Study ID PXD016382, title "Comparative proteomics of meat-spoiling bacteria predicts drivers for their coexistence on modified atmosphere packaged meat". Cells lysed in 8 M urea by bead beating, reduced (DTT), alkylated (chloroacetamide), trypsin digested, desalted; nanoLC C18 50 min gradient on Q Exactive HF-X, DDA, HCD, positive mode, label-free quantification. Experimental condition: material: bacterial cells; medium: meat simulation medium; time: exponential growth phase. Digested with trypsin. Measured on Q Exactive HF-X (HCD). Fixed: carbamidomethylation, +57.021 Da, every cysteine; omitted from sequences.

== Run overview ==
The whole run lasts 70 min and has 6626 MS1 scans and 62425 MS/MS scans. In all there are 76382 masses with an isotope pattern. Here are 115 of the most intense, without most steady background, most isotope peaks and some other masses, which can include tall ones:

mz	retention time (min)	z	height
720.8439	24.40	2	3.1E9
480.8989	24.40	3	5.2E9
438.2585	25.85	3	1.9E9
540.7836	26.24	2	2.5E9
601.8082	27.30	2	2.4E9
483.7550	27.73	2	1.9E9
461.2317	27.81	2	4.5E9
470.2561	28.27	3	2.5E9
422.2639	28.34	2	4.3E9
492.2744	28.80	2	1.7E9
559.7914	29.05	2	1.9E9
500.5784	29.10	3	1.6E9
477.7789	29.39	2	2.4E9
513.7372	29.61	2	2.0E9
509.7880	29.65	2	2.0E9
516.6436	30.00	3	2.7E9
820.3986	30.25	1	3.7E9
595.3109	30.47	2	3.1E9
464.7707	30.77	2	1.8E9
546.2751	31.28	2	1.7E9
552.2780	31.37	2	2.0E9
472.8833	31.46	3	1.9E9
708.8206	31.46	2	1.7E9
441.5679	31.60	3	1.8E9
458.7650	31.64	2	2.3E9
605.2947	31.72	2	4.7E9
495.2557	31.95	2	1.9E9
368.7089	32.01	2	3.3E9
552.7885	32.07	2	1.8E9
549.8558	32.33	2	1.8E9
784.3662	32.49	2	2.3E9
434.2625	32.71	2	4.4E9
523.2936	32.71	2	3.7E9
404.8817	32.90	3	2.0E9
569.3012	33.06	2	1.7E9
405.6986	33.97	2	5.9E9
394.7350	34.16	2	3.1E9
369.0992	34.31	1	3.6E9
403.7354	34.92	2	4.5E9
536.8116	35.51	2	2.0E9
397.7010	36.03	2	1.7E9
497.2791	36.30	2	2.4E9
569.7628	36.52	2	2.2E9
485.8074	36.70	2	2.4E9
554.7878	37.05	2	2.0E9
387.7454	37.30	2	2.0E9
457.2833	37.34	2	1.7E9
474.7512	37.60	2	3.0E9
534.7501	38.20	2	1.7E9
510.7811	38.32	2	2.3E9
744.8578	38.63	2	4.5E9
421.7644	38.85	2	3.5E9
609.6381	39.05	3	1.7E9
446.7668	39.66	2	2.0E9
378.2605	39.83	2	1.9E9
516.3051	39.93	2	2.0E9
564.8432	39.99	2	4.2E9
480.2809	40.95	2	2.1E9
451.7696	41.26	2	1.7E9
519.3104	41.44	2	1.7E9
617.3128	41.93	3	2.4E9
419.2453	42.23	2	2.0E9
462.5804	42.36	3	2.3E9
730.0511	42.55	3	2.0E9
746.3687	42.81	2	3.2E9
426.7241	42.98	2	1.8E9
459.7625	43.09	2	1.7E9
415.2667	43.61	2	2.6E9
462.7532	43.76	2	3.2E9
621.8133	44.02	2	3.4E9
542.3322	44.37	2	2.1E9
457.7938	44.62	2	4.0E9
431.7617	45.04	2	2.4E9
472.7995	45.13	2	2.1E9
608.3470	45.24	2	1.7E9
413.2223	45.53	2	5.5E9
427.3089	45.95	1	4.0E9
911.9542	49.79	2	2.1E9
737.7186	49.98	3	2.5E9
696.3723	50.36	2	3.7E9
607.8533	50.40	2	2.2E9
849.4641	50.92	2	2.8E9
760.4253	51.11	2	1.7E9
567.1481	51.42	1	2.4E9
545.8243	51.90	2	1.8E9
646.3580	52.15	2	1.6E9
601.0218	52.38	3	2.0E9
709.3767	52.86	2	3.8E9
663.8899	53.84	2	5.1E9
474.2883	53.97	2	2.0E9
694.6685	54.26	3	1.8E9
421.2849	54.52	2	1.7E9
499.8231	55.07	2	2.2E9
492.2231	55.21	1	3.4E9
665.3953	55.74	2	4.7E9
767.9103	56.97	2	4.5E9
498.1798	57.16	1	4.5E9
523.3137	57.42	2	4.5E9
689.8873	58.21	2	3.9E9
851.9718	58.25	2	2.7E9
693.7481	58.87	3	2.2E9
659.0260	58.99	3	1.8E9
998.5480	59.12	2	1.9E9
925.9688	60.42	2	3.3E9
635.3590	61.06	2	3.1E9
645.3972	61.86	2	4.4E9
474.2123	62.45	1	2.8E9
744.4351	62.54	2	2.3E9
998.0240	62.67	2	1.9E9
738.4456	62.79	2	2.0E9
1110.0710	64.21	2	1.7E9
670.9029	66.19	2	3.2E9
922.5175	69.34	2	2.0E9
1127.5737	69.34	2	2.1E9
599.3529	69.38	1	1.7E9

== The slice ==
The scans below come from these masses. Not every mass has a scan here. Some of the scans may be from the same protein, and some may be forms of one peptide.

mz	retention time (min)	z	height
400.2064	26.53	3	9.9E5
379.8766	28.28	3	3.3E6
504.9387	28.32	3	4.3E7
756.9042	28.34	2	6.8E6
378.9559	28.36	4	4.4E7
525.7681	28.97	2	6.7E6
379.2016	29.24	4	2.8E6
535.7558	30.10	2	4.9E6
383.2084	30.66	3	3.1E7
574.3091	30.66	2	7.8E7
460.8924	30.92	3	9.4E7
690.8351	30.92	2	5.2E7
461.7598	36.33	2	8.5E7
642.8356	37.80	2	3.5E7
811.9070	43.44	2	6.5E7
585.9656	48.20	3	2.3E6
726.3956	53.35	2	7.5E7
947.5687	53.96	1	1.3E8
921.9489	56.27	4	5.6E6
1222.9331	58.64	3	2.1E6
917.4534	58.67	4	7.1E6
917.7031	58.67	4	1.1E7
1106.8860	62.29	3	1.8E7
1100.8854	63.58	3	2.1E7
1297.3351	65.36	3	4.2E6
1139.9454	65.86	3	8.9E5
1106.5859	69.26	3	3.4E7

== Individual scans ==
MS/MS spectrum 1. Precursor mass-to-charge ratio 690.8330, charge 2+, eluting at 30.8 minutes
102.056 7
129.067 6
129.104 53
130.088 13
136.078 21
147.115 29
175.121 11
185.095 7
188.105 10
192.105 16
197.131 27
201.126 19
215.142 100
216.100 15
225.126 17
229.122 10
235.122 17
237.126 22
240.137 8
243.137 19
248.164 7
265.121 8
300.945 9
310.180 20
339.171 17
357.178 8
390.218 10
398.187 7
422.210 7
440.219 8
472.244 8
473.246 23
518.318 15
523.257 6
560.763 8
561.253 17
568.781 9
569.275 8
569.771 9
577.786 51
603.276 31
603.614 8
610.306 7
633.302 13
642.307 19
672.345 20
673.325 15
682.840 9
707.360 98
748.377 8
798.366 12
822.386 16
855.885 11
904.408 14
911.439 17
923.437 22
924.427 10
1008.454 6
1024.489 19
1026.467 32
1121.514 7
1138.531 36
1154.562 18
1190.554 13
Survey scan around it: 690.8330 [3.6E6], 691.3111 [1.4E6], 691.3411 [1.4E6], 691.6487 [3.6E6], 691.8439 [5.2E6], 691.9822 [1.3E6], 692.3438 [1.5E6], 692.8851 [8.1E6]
Sequences that fit: {"EINTTDPHYYK": "99%"}
Peak assignments:
147.115  y1
310.180  y2
473.246  y3
610.306  y4
707.360  y5
822.386  y6
923.437  y7
1024.489  y8
1138.531  y9
569.771  y9 2+
243.137  b2
357.178  b3
129.104  y1-H2O
130.088  y1-NH3
1121.514  y9-NH3
560.763  y9-H2O 2+
561.253  y9-NH3 2+
225.126  b2-H2O
339.171  b3-H2O
440.219  b4-H2O
102.056  a1
215.142  a2
188.105  internal NT-CO
216.100  internal NT
235.122  internal PH
398.187  internal PHY
136.078  imm(Y)

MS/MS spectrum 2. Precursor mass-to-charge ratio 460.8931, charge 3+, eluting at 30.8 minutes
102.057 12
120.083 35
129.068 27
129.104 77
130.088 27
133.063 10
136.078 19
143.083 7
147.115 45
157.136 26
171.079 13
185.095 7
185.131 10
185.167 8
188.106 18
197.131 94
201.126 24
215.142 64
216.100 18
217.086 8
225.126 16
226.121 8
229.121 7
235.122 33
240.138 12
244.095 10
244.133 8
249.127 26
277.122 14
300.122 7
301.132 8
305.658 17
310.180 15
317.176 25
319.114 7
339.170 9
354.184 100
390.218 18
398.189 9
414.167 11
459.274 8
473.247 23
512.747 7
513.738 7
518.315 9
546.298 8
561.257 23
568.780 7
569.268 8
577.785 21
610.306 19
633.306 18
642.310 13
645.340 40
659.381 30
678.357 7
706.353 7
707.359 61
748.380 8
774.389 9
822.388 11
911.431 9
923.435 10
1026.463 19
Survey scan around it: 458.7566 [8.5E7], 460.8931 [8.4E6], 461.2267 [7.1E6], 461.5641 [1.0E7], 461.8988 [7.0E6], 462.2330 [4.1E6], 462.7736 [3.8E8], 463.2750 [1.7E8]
Same neutral mass as scan 1, at another charge and at about the same time. Shared peaks include scan 1's y1, y2, y3, y4, y5, y6 and y7.
Sequences that fit: {"EINTTDPHYYK": "99%"}
Peak assignments:
147.115  y1
310.180  y2
473.247  y3
610.306  y4
305.658  y4 2+
707.359  y5
354.184  y5 2+
822.388  y6
923.435  y7
512.747  y8 2+
129.104  y1-H2O
130.088  y1-NH3
561.257  y9-NH3 2+
225.126  b2-H2O
339.170  b3-H2O
102.057  a1
215.142  a2
398.189  internal PHY
136.078  imm(Y)

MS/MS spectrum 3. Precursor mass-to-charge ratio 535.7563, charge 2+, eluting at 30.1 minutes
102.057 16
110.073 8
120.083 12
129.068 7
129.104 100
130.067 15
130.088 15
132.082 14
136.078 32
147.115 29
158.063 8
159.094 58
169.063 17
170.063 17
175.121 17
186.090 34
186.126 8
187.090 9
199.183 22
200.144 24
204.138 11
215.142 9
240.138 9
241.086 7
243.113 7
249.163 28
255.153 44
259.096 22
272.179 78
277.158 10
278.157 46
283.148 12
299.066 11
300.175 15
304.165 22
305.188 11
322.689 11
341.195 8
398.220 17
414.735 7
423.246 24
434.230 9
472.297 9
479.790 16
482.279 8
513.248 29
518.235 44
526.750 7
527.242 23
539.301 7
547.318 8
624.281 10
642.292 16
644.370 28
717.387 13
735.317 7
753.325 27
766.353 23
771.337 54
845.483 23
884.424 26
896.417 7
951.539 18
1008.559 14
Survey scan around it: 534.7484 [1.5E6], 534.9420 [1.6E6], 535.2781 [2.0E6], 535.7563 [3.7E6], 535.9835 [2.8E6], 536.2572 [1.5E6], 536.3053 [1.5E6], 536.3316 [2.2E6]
Sequences that fit: {"WLEEN(deam)GHGK": "99%"}
Peak assignments:
147.115  y1
204.138  y2
341.195  y3
398.220  y4
513.248  y5
642.292  y6
771.337  y7
884.424  y8
300.175  b2
129.104  y1-H2O
130.088  y1-NH3
186.126  y2-H2O
624.281  y6-H2O
753.325  y7-H2O
272.179  a2
526.750  parent-H2O 2+
527.242  parent-NH3 2+
102.057  imm(E)
110.073  imm(H)
159.094  imm(W)

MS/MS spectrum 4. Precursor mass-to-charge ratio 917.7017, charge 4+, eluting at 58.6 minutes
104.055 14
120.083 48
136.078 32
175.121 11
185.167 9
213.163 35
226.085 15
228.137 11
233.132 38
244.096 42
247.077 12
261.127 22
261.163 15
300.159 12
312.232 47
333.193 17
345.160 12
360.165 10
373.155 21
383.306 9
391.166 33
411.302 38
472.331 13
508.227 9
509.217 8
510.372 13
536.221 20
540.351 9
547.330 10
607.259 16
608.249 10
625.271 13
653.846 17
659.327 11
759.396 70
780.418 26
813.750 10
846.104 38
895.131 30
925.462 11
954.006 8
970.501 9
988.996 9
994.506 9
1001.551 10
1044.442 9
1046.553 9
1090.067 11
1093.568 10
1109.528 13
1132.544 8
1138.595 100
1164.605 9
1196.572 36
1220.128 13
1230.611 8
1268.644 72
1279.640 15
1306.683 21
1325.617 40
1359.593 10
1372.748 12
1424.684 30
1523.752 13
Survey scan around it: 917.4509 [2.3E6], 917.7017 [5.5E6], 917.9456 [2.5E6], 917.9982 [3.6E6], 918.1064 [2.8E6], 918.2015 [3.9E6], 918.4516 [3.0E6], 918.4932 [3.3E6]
Sequences that fit: {"ENFYALDMFPYPSGQGLHVGHPEGYTATDILAR at M+1": "90%"}
Peak assignments:
175.121  y1
472.331  y4
1306.683  y12
653.846  y12 2+
954.006  y18 2+
1046.553  y20 2+
1090.067  y21 2+
1138.595  y22 2+
759.396  y22 3+
1220.128  y23 2+
813.750  y23 3+
1268.644  y24 2+
846.104  y24 3+
895.131  y25 3+
244.096  b2
391.166  b3
625.271  b5
226.085  b2-H2O
373.155  b3-H2O
536.221  b4-H2O
607.259  b5-H2O
608.249  b5-NH3
233.132  internal PY-CO
247.077  internal DM
261.127  internal PY
300.159  internal ALD
360.165  internal LDM
104.055  imm(M)
120.083  imm(F)
136.078  imm(Y)

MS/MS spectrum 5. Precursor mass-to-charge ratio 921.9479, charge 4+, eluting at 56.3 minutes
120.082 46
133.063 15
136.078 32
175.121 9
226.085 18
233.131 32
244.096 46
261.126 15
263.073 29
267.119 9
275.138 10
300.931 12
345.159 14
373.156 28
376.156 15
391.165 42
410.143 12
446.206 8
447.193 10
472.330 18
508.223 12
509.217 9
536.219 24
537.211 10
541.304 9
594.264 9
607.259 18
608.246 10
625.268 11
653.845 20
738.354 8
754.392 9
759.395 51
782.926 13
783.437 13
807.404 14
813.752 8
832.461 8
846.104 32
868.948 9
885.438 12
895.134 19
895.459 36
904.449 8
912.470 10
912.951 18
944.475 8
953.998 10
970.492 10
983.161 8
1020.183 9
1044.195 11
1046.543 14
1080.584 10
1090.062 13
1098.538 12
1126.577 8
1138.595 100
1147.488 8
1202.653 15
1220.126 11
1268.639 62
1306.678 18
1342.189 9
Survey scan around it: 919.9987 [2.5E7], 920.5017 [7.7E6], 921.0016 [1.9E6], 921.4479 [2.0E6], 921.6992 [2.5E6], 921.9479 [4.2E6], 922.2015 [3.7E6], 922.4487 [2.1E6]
Sequences that fit: {"ENFYALDM(ox)FPYPSGQGLHVGHPEGYTATDILAR at M+2": "99%"}
Peak assignments:
175.121  y1
472.330  y4
1080.584  y10
1306.678  y12
653.845  y12 2+
868.948  y16 2+
953.998  y18 2+
1046.543  y20 2+
1090.062  y21 2+
1138.595  y22 2+
759.395  y22 3+
1220.126  y23 2+
813.752  y23 3+
1268.639  y24 2+
846.104  y24 3+
1342.189  y25 2+
895.134  y25 3+
1020.183  y28 3+
244.096  b2
391.165  b3
625.268  b5
738.354  b6
1147.488  b9
226.085  b2-H2O
373.156  b3-H2O
536.219  b4-H2O
537.211  b4-NH3
607.259  b5-H2O
608.246  b5-NH3
233.131  internal PY-CO
261.126  internal PY
263.073  internal DM(ox)
376.156  internal LDM(ox)
410.143  internal DM(ox)F
447.193  internal ALDM(ox)
120.082  imm(F)
136.078  imm(Y)

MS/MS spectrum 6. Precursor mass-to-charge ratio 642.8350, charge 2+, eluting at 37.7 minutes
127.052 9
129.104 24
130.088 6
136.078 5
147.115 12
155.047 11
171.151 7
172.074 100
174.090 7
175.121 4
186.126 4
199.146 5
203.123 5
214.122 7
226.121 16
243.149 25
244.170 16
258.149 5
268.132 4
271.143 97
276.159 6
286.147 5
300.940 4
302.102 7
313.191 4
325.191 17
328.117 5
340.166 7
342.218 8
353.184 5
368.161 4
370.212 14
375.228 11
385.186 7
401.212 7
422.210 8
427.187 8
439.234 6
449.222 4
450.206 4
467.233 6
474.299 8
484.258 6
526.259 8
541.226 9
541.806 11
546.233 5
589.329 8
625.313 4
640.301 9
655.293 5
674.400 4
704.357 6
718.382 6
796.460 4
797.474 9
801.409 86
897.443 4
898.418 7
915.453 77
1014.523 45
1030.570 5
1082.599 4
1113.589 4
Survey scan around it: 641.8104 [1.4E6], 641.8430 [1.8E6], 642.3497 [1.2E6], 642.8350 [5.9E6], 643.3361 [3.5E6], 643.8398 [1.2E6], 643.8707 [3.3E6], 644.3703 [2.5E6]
Sequences that fit: {"GNVVNPDDVVEK": "99%"}
Peak assignments:
147.115  y1
276.159  y2
375.228  y3
474.299  y4
589.329  y5
704.357  y6
801.409  y7
401.212  y7 2+
915.453  y8
1014.523  y9
1113.589  y10
172.074  b2
271.143  b3
370.212  b4
484.258  b5
129.104  y1-H2O
130.088  y1-NH3
258.149  y2-H2O
897.443  y8-H2O
898.418  y8-NH3
449.222  y8-H2O 2+
155.047  b2-NH3
353.184  b4-NH3
467.233  b5-NH3
243.149  a3
342.218  a4
171.151  internal VV-CO
186.126  internal NV-CO
199.146  internal VV
214.122  internal NV
313.191  internal NVV
328.117  internal PDD
427.187  internal PDDV
526.259  internal PDDVV

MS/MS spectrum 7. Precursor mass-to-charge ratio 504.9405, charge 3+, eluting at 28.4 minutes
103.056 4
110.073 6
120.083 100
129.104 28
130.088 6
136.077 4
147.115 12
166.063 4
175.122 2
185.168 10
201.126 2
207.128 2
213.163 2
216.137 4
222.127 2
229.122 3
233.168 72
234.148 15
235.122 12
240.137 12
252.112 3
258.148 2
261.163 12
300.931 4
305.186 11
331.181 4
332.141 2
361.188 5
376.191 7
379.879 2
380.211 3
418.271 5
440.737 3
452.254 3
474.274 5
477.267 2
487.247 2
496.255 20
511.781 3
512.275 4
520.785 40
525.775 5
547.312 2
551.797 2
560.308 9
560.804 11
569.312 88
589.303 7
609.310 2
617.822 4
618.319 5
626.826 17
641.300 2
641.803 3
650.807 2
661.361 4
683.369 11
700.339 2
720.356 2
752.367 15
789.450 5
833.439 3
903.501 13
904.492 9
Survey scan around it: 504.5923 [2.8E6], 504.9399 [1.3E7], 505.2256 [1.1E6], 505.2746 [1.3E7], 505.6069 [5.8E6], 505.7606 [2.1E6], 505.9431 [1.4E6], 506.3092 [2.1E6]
Sequences that fit: {"FIDPHNKNEIASK": "99%"}
Peak assignments:
147.115  y1
234.148  y2
305.186  y3
418.271  y4
547.312  y5
661.361  y6
331.181  y6 2+
789.450  y7
903.501  y8
452.254  y8 2+
520.785  y9 2+
569.312  y10 2+
379.879  y10 3+
626.826  y11 2+
683.369  y12 2+
261.163  b2
376.191  b3
129.104  y1-H2O
130.088  y1-NH3
216.137  y2-H2O
201.126  y4-NH3 2+
511.781  y9-H2O 2+
512.275  y9-NH3 2+
560.308  y10-H2O 2+
560.804  y10-NH3 2+
617.822  y11-H2O 2+
233.168  a2
207.128  internal PH-CO
229.122  internal ID
235.122  internal PH
252.112  internal HN
380.211  internal HNK
720.356  internal PHNKNE
110.073  imm(H)
120.083  imm(F)
618.319  y11-H2O 2+ isotope

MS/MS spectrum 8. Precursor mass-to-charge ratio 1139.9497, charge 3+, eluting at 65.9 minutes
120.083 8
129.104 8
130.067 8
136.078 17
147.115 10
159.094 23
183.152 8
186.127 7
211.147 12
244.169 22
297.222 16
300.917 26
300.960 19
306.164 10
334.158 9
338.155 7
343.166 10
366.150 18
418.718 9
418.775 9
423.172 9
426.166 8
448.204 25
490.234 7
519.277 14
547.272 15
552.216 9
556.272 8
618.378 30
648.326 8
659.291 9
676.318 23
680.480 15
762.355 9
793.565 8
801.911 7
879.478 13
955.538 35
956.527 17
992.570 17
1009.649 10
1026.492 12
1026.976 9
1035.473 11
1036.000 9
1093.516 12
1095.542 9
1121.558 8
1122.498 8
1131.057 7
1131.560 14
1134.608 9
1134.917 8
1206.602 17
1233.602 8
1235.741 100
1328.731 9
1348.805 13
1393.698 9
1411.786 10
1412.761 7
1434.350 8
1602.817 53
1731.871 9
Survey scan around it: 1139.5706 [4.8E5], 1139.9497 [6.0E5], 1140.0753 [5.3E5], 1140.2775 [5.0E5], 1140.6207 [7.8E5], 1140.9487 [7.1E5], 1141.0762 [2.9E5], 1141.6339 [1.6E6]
Sequences that fit: {"YW(ox)GEPIPVIHWEDGTTTALPESELPLLLPK": "40%"}
Peak assignments:
147.115  y1
244.169  y2
680.480  y6
793.565  y7
1009.649  y9
1235.741  y11
618.378  y11 2+
1328.731  y24 2+
366.150  b2
423.172  b3
552.216  b4
762.355  b6
129.104  y1-H2O
1026.492  b18-H2O 2+
1131.560  b20-H2O 2+
338.155  a2
556.272  internal PESEL
136.078  imm(Y)
159.094  imm(W)

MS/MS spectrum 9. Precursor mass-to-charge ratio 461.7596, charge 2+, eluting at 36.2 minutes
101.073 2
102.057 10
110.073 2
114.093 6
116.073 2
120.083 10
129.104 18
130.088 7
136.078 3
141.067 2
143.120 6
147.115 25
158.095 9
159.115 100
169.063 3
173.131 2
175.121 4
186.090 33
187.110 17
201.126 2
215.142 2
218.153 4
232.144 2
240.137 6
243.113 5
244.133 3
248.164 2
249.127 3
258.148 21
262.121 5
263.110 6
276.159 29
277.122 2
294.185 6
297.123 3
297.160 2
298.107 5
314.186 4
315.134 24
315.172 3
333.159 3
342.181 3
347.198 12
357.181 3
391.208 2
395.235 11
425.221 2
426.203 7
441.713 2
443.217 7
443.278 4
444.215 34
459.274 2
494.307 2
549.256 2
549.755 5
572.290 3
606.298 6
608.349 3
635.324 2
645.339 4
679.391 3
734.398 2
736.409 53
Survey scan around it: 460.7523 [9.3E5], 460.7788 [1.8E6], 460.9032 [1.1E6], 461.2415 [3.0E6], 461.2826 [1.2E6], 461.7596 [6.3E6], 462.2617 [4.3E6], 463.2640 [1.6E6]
Sequences that fit: {"SVGANVTFK": "99%"}
Peak assignments:
147.115  y1
294.185  y2
395.235  y3
494.307  y4
608.349  y5
679.391  y6
736.409  y7
187.110  b2
244.133  b3
315.172  b4
129.104  y1-H2O
130.088  y1-NH3
297.160  b4-H2O
159.115  a2
158.095  internal AN-CO
173.131  internal VT-CO
186.090  internal AN
201.126  internal VT
243.113  internal GAN
249.127  internal TF
342.181  internal VGAN
120.083  imm(F)

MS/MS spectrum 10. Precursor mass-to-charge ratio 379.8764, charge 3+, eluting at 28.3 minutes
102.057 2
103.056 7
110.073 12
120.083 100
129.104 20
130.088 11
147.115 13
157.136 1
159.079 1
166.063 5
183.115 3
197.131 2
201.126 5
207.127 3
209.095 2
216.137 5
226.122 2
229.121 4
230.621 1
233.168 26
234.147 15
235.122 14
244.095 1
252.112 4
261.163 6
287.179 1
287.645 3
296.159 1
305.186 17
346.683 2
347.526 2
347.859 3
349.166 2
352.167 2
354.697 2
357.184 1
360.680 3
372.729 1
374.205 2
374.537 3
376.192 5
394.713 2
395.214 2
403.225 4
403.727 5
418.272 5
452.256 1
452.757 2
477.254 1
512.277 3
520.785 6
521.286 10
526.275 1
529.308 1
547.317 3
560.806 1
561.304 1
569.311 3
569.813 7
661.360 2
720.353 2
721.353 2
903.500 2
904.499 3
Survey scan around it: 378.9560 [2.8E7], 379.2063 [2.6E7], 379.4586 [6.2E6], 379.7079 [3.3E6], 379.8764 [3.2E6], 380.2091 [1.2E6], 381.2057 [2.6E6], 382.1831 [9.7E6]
Against scan 7, the neutral mass is about 375.19 Da lighter. Shared peaks include that scan's y2, y3, y4, y5, y6, y8, y8 2+ and y9 2+.
Sequences that fit: {"PHNKNEIASK": "99%"}
Peak assignments:
147.115  y1
234.147  y2
305.186  y3
418.272  y4
547.317  y5
661.360  y6
903.500  y8
452.256  y8 2+
520.785  y9 2+
347.526  y9 3+
235.122  b2
349.166  b3
296.159  b5 2+
720.353  b6
360.680  b6 2+
129.104  y1-H2O
130.088  y1-NH3
216.137  y2-H2O
287.179  y3-H2O
201.126  y4-NH3 2+
529.308  y5-H2O
512.277  y9-NH3 2+
230.621  b4-NH3 2+
287.645  b5-NH3 2+
352.167  b6-NH3 2+
207.127  a2
374.205  parent-NH3 3+
569.311  parent 2+
357.184  internal NEI
102.057  imm(E)
110.073  imm(H)
374.537  parent-NH3 3+ isotope

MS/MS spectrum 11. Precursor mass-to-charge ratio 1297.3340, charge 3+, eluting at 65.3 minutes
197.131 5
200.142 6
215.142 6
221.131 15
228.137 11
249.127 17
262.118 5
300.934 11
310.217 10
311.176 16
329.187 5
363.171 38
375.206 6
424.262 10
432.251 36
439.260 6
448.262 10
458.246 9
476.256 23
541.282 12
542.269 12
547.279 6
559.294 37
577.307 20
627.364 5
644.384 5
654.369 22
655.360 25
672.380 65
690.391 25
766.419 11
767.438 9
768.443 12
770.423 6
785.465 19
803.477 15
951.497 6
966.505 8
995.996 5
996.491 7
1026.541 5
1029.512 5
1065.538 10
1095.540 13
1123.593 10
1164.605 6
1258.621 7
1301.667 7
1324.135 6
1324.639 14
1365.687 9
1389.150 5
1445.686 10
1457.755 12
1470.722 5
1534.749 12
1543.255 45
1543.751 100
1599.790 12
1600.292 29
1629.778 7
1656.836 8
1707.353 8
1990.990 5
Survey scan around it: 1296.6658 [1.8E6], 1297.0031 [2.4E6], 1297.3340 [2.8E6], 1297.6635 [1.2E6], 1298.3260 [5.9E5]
Sequences that fit: {"TFNLTIIPVLEGGN(deam)VAEEPYTGDGVHVNSGFLDGLDK at M+1": "90%"}
Peak assignments:
432.251  y4
547.279  y5
951.497  y9
1065.538  y10
1164.605  y11
1301.667  y12
1457.755  y14
1990.990  y19
995.996  y19 2+
1324.639  y26 2+
1389.150  y27 2+
1445.686  y28 2+
1543.751  y30 2+
1600.292  y31 2+
1656.836  y32 2+
1707.353  y33 2+
249.127  b2
363.171  b3
476.256  b4
577.307  b5
690.391  b6
803.477  b7
1534.749  y30-H2O 2+
458.246  b4-H2O
559.294  b5-H2O
672.380  b6-H2O
785.465  b7-H2O
221.131  a2
448.262  a4
197.131  internal PV
200.142  internal NL-CO
215.142  internal LT
228.137  internal NL
310.217  internal IPV
311.176  internal NLT-H2O
329.187  internal NLT
375.206  internal FNL
439.260  internal PVLE
996.491  y19 2+ isotope

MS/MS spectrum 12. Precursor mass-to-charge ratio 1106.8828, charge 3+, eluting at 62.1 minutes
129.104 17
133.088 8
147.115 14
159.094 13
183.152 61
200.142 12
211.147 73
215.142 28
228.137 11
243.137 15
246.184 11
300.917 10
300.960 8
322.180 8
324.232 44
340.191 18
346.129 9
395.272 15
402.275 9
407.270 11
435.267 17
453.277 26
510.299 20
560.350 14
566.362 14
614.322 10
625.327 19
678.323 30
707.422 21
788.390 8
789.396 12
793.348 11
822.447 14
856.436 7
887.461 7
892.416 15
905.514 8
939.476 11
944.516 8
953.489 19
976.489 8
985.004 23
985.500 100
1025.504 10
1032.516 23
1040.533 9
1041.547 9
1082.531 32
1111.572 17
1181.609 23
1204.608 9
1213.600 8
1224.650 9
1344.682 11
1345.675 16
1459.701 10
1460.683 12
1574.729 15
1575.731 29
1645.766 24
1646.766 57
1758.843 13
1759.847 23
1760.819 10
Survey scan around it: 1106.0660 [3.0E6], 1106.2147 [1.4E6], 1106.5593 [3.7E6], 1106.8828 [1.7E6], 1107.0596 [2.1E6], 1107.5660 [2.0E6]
Sequences that fit: {"TN(deam)EIKPSGTGESPLANISEWVNVVDPETGM(ox)K at M+2": "55%"}
Peak assignments:
147.115  y1
678.323  y6
793.348  y7
892.416  y8
1204.608  y11
346.129  b3
129.104  y1-H2O
614.322  y6-CH4SO
159.094  imm(W)

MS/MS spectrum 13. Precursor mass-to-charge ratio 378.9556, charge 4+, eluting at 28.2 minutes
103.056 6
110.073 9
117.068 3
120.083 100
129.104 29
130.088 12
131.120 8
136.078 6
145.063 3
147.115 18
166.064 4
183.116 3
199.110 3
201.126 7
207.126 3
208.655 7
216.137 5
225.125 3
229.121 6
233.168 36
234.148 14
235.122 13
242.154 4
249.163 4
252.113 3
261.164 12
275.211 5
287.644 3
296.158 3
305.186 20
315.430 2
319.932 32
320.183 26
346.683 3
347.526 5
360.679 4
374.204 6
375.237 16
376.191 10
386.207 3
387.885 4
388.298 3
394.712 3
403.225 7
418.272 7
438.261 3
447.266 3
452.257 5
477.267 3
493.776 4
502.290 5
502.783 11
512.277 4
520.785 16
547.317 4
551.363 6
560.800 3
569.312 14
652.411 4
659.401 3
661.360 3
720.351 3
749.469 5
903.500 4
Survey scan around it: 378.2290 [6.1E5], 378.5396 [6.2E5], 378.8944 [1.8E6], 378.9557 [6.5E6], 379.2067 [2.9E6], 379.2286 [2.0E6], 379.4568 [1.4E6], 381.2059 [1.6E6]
The same neutral mass as scan 7, at another charge and at about the same time. Shared peaks include scan 7's y3, y4, y5, y6, y8, y8 2+, y9 2+ and y10 2+.
Sequences that fit: {"FIDPHNKNEIASK": "99%"}
Peak assignments:
147.115  y1
234.148  y2
305.186  y3
418.272  y4
547.317  y5
661.360  y6
903.500  y8
452.257  y8 2+
520.785  y9 2+
347.526  y9 3+
569.312  y10 2+
261.164  b2
376.191  b3
129.104  y1-H2O
130.088  y1-NH3
216.137  y2-H2O
201.126  y4-NH3 2+
560.800  y10-NH3 2+
233.168  a2
207.126  internal PH-CO
229.121  internal ID
235.122  internal PH
252.113  internal HN
477.267  internal PHNK
720.351  internal PHNKNE
110.073  imm(H)
120.083  imm(F)

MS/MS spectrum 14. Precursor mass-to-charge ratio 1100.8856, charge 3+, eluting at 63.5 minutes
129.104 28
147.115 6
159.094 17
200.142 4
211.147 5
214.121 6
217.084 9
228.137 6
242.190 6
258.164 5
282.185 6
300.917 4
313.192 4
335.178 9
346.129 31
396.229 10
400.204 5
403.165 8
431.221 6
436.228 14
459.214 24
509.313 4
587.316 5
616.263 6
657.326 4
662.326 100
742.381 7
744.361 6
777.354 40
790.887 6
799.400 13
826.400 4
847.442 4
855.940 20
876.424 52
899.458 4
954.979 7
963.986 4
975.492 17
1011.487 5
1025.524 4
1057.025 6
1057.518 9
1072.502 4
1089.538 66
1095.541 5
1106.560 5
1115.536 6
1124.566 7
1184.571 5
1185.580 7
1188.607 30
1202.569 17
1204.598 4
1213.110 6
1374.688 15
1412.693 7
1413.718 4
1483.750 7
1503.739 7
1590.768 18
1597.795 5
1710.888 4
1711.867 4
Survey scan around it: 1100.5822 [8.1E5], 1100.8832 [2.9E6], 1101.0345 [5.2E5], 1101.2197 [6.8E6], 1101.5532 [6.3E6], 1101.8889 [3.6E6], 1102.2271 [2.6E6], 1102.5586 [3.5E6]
Sequences that fit: {"TN(deam)EIKPSGTGESPLANISEWVNVVDPETGMK": "98%"}
Peak assignments:
147.115  y1
335.178  y3
436.228  y4
662.326  y6
777.354  y7
876.424  y8
975.492  y9
1089.538  y10
1188.607  y11
1374.688  y12
1503.739  y13
1590.768  y14
217.084  b2
346.129  b3
459.214  b4
587.316  b5
1115.536  b11
1202.569  b12
1483.750  b15
742.381  b15 2+
1597.795  b16
799.400  b16 2+
1710.888  b17
855.940  b17 2+
899.458  b18 2+
963.986  b19 2+
1057.025  b20 2+
1106.560  b21 2+
1213.110  b23 2+
129.104  y1-H2O
1072.502  y10-NH3
790.887  b16-NH3 2+
954.979  b19-H2O 2+
1204.598  b23-NH3 2+
431.221  a4
200.142  internal NI-CO
211.147  internal PL
214.121  internal VN
228.137  internal NI
242.190  internal IK
282.185  internal PLA
313.192  internal KPS
396.229  internal PLAN
400.204  internal WVN
403.165  internal SEW
509.313  internal PLANI
159.094  imm(W)
1057.518  b20 2+ isotope

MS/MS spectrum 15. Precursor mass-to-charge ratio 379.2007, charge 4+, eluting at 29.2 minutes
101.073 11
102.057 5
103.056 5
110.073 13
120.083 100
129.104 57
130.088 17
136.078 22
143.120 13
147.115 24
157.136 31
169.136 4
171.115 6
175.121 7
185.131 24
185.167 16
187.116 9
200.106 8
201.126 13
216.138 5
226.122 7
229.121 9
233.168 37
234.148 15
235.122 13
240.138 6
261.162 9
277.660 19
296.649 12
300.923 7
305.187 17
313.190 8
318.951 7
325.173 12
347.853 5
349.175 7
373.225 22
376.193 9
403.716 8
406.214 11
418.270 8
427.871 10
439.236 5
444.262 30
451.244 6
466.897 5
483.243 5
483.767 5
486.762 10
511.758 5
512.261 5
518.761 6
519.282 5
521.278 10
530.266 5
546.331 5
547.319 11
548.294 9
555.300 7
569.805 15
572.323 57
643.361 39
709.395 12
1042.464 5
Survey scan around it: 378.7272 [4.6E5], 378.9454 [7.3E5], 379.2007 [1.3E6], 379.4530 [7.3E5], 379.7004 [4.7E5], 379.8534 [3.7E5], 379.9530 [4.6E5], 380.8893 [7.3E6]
Against scan 7, the neutral mass is about 0.97 Da heavier. The peaks in common include that scan's b2, b3, y1, y2, y3, y4 and y5. Shifted by that mass, divided by the ion's charge: that scan's y9 2+ to 521.278, y10 2+ to 569.805.
Sequences that fit: {"FIDPHN(deam)KNEIASK": "55%", "FIDPHNKN(deam)EIASK": "40%"}
Peak assignments, taking the likeliest candidate:
147.115  y1
234.148  y2
305.187  y3
418.270  y4
547.319  y5
521.278  y9 2+
347.853  y9 3+
569.805  y10 2+
261.162  b2
376.193  b3
129.104  y1-H2O
130.088  y1-NH3
216.138  y2-H2O
201.126  y4-NH3 2+
296.649  b5-H2O 2+
233.168  a2
102.057  imm(E)
110.073  imm(H)
120.083  imm(F)

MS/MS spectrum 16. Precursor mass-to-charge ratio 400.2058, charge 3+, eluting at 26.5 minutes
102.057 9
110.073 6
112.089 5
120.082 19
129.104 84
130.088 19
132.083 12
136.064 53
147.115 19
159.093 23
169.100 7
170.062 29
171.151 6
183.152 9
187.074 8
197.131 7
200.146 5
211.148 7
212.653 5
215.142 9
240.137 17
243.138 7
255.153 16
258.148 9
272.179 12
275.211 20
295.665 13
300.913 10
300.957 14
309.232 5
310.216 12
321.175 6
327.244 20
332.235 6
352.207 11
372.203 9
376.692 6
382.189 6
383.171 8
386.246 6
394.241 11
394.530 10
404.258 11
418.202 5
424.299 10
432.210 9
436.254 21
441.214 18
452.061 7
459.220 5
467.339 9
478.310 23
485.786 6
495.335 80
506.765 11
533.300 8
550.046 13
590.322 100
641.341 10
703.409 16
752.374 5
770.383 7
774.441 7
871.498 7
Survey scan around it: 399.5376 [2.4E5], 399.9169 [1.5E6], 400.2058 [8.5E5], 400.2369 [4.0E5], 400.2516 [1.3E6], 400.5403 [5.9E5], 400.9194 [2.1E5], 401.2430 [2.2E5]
Against scan 3, the neutral mass is about 128.10 Da heavier. Shared peaks include that scan's y1. Moved by the same mass: scan 3's y2 to 332.235 (y3 here), y5 to 641.341 (y6 here), y6 to 770.383 (y7 here).
Sequences that fit: {"WLEEN(deam)GHGKK": "95%"}
Peak assignments:
147.115  y1
275.211  y2
332.235  y3
641.341  y6
321.175  y6 2+
770.383  y7
506.765  y9 2+
129.104  y1-H2O
130.088  y1-NH3
255.153  y5-NH3 2+
752.374  y7-H2O
376.692  y7-H2O 2+
441.214  y8-H2O 2+
272.179  a2
394.530  parent-NH3 3+
102.057  imm(E)
110.073  imm(H)
159.093  imm(W)

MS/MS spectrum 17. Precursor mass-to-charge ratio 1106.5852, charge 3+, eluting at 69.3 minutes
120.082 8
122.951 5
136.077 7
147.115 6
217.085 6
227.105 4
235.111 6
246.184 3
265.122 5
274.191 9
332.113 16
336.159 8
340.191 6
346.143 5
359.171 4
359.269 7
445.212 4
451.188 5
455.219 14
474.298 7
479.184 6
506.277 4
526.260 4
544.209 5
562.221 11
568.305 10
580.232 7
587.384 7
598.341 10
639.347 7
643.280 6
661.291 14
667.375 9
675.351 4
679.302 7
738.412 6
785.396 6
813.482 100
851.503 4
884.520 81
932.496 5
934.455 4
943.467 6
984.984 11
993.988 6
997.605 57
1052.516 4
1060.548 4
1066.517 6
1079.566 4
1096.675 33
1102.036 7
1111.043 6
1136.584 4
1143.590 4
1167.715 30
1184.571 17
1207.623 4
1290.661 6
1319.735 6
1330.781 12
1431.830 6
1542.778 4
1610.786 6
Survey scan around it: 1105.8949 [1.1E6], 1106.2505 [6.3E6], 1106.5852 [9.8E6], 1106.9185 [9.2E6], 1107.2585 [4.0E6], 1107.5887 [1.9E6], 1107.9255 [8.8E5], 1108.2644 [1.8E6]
Sequences that fit: {"SEDFTVFTTRPDTLFGATYAVLAPELDLVK at M+1": "99%"}
Peak assignments:
147.115  y1
246.184  y2
359.269  y3
474.298  y4
587.384  y5
813.482  y7
884.520  y8
997.605  y9
1096.675  y10
1167.715  y11
1330.781  y12
1431.830  y13
1319.735  y24 2+
217.085  b2
332.113  b3
479.184  b4
580.232  b5
679.302  b6
1184.571  b10
1610.786  b14
943.467  b17 2+
993.988  b18 2+
1111.043  b20 2+
562.221  b5-H2O
661.291  b6-H2O
934.455  b17-H2O 2+
984.984  b18-H2O 2+
1066.517  b19-H2O 2+
1102.036  b20-H2O 2+
451.188  a4
227.105  internal PE
235.111  internal YA
265.122  internal TY
336.159  internal ATY
340.191  internal PEL
455.219  internal PELD
506.277  internal FTTR
568.305  internal PELDL
667.375  internal PELDLV
120.082  imm(F)
136.077  imm(Y)

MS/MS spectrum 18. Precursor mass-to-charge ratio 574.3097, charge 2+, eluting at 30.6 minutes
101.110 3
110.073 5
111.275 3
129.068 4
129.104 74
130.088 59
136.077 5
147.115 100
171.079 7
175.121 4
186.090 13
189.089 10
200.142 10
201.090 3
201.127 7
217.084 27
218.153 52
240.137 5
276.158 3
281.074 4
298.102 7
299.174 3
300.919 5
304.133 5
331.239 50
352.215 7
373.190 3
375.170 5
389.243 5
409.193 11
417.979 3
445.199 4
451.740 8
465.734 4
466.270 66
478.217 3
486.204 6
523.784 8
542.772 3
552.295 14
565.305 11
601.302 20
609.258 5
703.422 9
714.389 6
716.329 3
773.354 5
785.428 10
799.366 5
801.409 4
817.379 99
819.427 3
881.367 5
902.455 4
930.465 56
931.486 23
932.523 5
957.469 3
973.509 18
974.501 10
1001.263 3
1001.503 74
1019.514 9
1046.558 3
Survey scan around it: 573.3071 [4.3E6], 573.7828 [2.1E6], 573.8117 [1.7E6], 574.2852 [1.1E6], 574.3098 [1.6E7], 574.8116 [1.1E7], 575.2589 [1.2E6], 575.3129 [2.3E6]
Sequences that fit: {"TDLDRTDLAK": "99%"}
Peak assignments:
147.115  y1
218.153  y2
331.239  y3
703.422  y6
352.215  y6 2+
466.270  y8 2+
1046.558  y9
523.784  y9 2+
217.084  b2
445.199  b4
601.302  b5
817.379  b7
409.193  b7 2+
930.465  b8
465.734  b8 2+
1001.503  b9
129.104  y1-H2O
130.088  y1-NH3
200.142  y2-H2O
201.127  y2-NH3
799.366  b7-H2O
189.089  a2
973.509  a9
565.305  parent-H2O 2+
373.190  internal DRT
101.110  imm(K)

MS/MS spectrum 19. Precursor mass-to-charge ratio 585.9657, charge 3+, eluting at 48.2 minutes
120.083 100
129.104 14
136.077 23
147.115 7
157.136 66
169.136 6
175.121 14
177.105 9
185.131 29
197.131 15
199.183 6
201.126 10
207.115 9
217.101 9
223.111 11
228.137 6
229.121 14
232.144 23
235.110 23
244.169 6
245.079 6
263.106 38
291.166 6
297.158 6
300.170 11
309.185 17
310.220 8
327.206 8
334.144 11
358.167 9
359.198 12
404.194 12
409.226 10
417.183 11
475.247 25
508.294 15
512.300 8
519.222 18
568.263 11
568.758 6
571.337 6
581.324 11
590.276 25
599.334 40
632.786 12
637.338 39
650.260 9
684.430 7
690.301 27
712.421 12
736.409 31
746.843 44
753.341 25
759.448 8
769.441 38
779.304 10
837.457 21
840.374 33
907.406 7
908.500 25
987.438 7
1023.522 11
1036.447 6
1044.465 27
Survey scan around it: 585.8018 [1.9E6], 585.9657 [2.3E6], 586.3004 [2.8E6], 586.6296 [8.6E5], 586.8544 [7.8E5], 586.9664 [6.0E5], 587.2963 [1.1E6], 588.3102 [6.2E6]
Sequences that fit: {"RQINSLGFSYDWNR": "99%"}
Peak assignments:
175.121  y1
475.247  y3
590.276  y4
753.341  y5
840.374  y6
987.438  y7
1044.465  y8
512.300  b4
599.334  b5
300.170  b5 2+
712.421  b6
769.441  b7
581.324  b5-H2O
291.166  b5-H2O 2+
571.337  a5
120.083  imm(F)
136.077  imm(Y)
Likely co-fragmented peptide: FDATVEVAYR, 2+, precursor 585.80. Ions: b2 263.106, b3 334.144, y3 409.226, y4 508.294, y5 637.338, y6 736.409, y7 837.457, y8 908.500, y9 1023.522

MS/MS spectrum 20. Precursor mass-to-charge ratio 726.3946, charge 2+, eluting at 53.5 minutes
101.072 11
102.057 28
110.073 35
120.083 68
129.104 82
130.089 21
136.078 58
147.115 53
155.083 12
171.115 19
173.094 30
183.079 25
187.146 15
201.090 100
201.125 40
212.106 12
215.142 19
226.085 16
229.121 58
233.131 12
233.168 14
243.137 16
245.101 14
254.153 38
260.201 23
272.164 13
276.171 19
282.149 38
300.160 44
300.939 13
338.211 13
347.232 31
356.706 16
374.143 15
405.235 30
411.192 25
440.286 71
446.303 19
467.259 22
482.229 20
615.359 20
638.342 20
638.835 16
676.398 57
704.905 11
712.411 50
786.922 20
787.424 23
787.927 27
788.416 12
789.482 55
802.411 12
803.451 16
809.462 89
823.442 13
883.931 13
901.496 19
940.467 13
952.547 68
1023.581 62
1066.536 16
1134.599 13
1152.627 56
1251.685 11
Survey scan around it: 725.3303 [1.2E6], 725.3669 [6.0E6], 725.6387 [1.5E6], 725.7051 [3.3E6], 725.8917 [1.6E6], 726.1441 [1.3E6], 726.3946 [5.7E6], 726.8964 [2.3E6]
Sequences that fit: {"EAVEAYITEVSLK": "99%"}
Peak assignments:
147.115  y1
260.201  y2
347.232  y3
446.303  y4
676.398  y6
789.482  y7
952.547  y8
1023.581  y9
1152.627  y10
201.090  b2
300.160  b3
129.104  y1-H2O
130.089  y1-NH3
183.079  b2-H2O
282.149  b3-H2O
411.192  b4-H2O
482.229  b5-H2O
102.057  a1
173.094  a2
272.164  a3
171.115  internal AV
187.146  internal IT-CO
201.125  internal SL
215.142  internal IT
229.121  internal VE
136.078  imm(Y)

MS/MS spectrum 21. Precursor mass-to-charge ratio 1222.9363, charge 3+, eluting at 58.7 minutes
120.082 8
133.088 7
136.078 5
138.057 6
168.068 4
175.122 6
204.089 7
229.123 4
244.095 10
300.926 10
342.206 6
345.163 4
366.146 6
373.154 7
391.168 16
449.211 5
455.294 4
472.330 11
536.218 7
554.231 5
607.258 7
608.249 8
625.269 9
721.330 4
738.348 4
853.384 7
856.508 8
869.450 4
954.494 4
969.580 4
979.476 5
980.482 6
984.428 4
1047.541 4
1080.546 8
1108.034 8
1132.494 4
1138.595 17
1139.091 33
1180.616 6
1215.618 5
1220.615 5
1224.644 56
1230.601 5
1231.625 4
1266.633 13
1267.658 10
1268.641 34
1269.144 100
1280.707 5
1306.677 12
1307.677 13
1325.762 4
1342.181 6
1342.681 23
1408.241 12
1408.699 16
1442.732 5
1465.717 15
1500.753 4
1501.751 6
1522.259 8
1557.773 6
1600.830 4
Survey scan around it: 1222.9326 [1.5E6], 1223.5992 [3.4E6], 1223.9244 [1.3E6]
Sequences that fit: {"ENFYALDMFPYPSGQGLHVGHPEGYTATDILAR": "90%"}
Peak assignments:
175.122  y1
472.330  y4
1306.677  y12
1500.753  y14
1138.595  y22 2+
1268.641  y24 2+
1342.181  y25 2+
244.095  b2
391.168  b3
554.231  b4
625.269  b5
738.348  b6
853.384  b7
984.428  b8
455.294  y4-NH3
373.154  b3-H2O
536.218  b4-H2O
607.258  b5-H2O
608.249  b5-NH3
721.330  b6-NH3
342.206  internal DIL
120.082  imm(F)
136.078  imm(Y)
1139.091  y22 2+ isotope
1269.144  y24 2+ isotope
1307.677  y12 isotope
1501.751  y14 isotope

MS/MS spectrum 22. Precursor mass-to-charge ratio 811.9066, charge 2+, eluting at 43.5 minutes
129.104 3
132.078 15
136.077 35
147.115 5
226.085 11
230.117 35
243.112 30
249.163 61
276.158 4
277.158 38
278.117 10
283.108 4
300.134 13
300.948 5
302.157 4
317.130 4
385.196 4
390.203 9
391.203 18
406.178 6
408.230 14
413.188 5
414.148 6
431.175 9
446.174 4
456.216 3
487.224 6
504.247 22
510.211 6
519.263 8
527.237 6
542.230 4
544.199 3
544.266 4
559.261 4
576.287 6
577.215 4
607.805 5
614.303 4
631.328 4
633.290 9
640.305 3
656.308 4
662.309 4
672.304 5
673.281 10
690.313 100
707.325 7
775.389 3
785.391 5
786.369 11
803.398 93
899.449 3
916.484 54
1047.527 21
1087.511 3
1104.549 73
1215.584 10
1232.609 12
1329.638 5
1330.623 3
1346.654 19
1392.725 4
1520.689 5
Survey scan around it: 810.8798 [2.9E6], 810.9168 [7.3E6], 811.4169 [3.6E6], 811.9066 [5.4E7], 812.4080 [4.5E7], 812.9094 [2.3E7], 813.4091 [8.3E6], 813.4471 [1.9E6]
Sequences that fit: {"LYNQGMILGENNEK": "99%"}
Peak assignments:
147.115  y1
276.158  y2
390.203  y3
504.247  y4
633.290  y5
690.313  y6
803.398  y7
916.484  y8
1047.527  y9
1104.549  y10
1232.609  y11
1346.654  y12
277.158  b2
391.203  b3
519.263  b4
576.287  b5
707.325  b6
129.104  y1-H2O
487.224  y4-NH3
672.304  y6-H2O
673.281  y6-NH3
785.391  y7-H2O
786.369  y7-NH3
899.449  y8-NH3
544.266  y10-NH3 2+
607.805  y11-H2O 2+
559.261  b5-NH3
1329.638  b12-H2O
1330.623  b12-NH3
249.163  a2
243.112  internal NQ
278.117  internal YN
300.134  internal NQG
302.157  internal GMI
317.130  internal QGM
406.178  internal YNQ
431.175  internal NQGM
136.077  imm(Y)

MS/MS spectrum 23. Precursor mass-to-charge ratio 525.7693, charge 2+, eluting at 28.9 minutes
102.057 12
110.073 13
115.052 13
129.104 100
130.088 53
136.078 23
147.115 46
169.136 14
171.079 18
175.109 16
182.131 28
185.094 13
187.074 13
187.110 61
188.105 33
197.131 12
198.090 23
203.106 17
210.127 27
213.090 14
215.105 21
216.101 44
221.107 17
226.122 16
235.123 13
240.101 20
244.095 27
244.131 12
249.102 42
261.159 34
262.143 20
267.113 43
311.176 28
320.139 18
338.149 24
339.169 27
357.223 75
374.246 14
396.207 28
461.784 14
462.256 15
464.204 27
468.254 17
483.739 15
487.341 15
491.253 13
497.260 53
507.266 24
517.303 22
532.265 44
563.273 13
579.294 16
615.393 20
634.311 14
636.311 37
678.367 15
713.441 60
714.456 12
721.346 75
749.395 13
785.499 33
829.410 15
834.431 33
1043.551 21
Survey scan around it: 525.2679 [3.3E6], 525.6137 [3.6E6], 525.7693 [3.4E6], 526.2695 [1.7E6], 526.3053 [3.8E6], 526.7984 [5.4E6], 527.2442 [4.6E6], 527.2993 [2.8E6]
Sequences that fit: {"ETAIEVM(ox)NK": "95%"}
Peak assignments:
147.115  y1
261.159  y2
507.266  y4
636.311  y5
749.395  y6
129.104  y1-H2O
130.088  y1-NH3
244.131  y2-NH3
213.090  b2-H2O
102.057  a1
203.106  a2
Likely co-fragmented peptide: EHAVAAVINK, 2+, precursor 526.31. Ions: b2 267.113, b3 338.149, y3 374.246, b6 579.294, y6 615.393, b7 678.367, y7 714.456, y8 785.499

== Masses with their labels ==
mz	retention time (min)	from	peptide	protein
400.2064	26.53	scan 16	WLEEN(deam)GHGKK	leuS
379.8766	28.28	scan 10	PHNKNEIASK	leuS
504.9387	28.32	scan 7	FIDPHNKNEIASK	leuS
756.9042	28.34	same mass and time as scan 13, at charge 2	FIDPHNKNEIASK	leuS
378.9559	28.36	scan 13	FIDPHNKNEIASK	leuS
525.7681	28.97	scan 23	ETAIEVM(ox)NK	leuS
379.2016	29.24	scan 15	FIDPHN(deam)KNEIASK (site uncertain)	leuS
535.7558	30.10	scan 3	WLEEN(deam)GHGK	leuS
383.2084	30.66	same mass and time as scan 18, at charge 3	TDLDRTDLAK	leuS
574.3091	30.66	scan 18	TDLDRTDLAK	leuS
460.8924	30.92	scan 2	EINTTDPHYYK	leuS
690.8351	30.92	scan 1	EINTTDPHYYK	leuS
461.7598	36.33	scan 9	SVGANVTFK	leuS
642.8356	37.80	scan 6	GNVVNPDDVVEK	leuS
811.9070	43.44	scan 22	LYNQGMILGENNEK	leuS
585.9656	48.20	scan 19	RQINSLGFSYDWNR	leuS
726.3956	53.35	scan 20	EAVEAYITEVSLK	leuS
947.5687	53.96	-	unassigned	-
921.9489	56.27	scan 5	ENFYALDM(ox)FPYPSGQGLHVGHPEGYTATDILAR at M+2	leuS
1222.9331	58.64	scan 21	ENFYALDMFPYPSGQGLHVGHPEGYTATDILAR	leuS
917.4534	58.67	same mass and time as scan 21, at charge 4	ENFYALDMFPYPSGQGLHVGHPEGYTATDILAR	leuS
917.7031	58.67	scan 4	ENFYALDMFPYPSGQGLHVGHPEGYTATDILAR at M+1	leuS
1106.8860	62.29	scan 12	TN(deam)EIKPSGTGESPLANISEWVNVVDPETGM(ox)K at M+2 (uncertain)	leuS, if the peptide is right
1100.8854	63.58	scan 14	TN(deam)EIKPSGTGESPLANISEWVNVVDPETGMK	leuS
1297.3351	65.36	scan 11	TFNLTIIPVLEGGN(deam)VAEEPYTGDGVHVNSGFLDGLDK at M+1	leuS
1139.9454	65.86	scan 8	YW(ox)GEPIPVIHWEDGTTTALPESELPLLLPK (only a guess)	leuS, if the peptide is right
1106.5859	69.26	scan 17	SEDFTVFTTRPDTLFGATYAVLAPELDLVK at M+1	leuS

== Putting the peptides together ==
- Scans 1, 2, 3, 4, 5, 6, 7, 9, 10, 11, 13, 14, 15, 16, 17, 18, 19, 20, 21, 22 and 23: 16 peptides of Leucine--tRNA ligase (leuS, A0AAW9K734). These scans cover residues 31-63, 109-133, 225-233, 238-267, 276-298, 351-406, 452-482, 503-515, 563-576 and 582-593 of its 804 residues. Scans 8 and 12 may belong here too.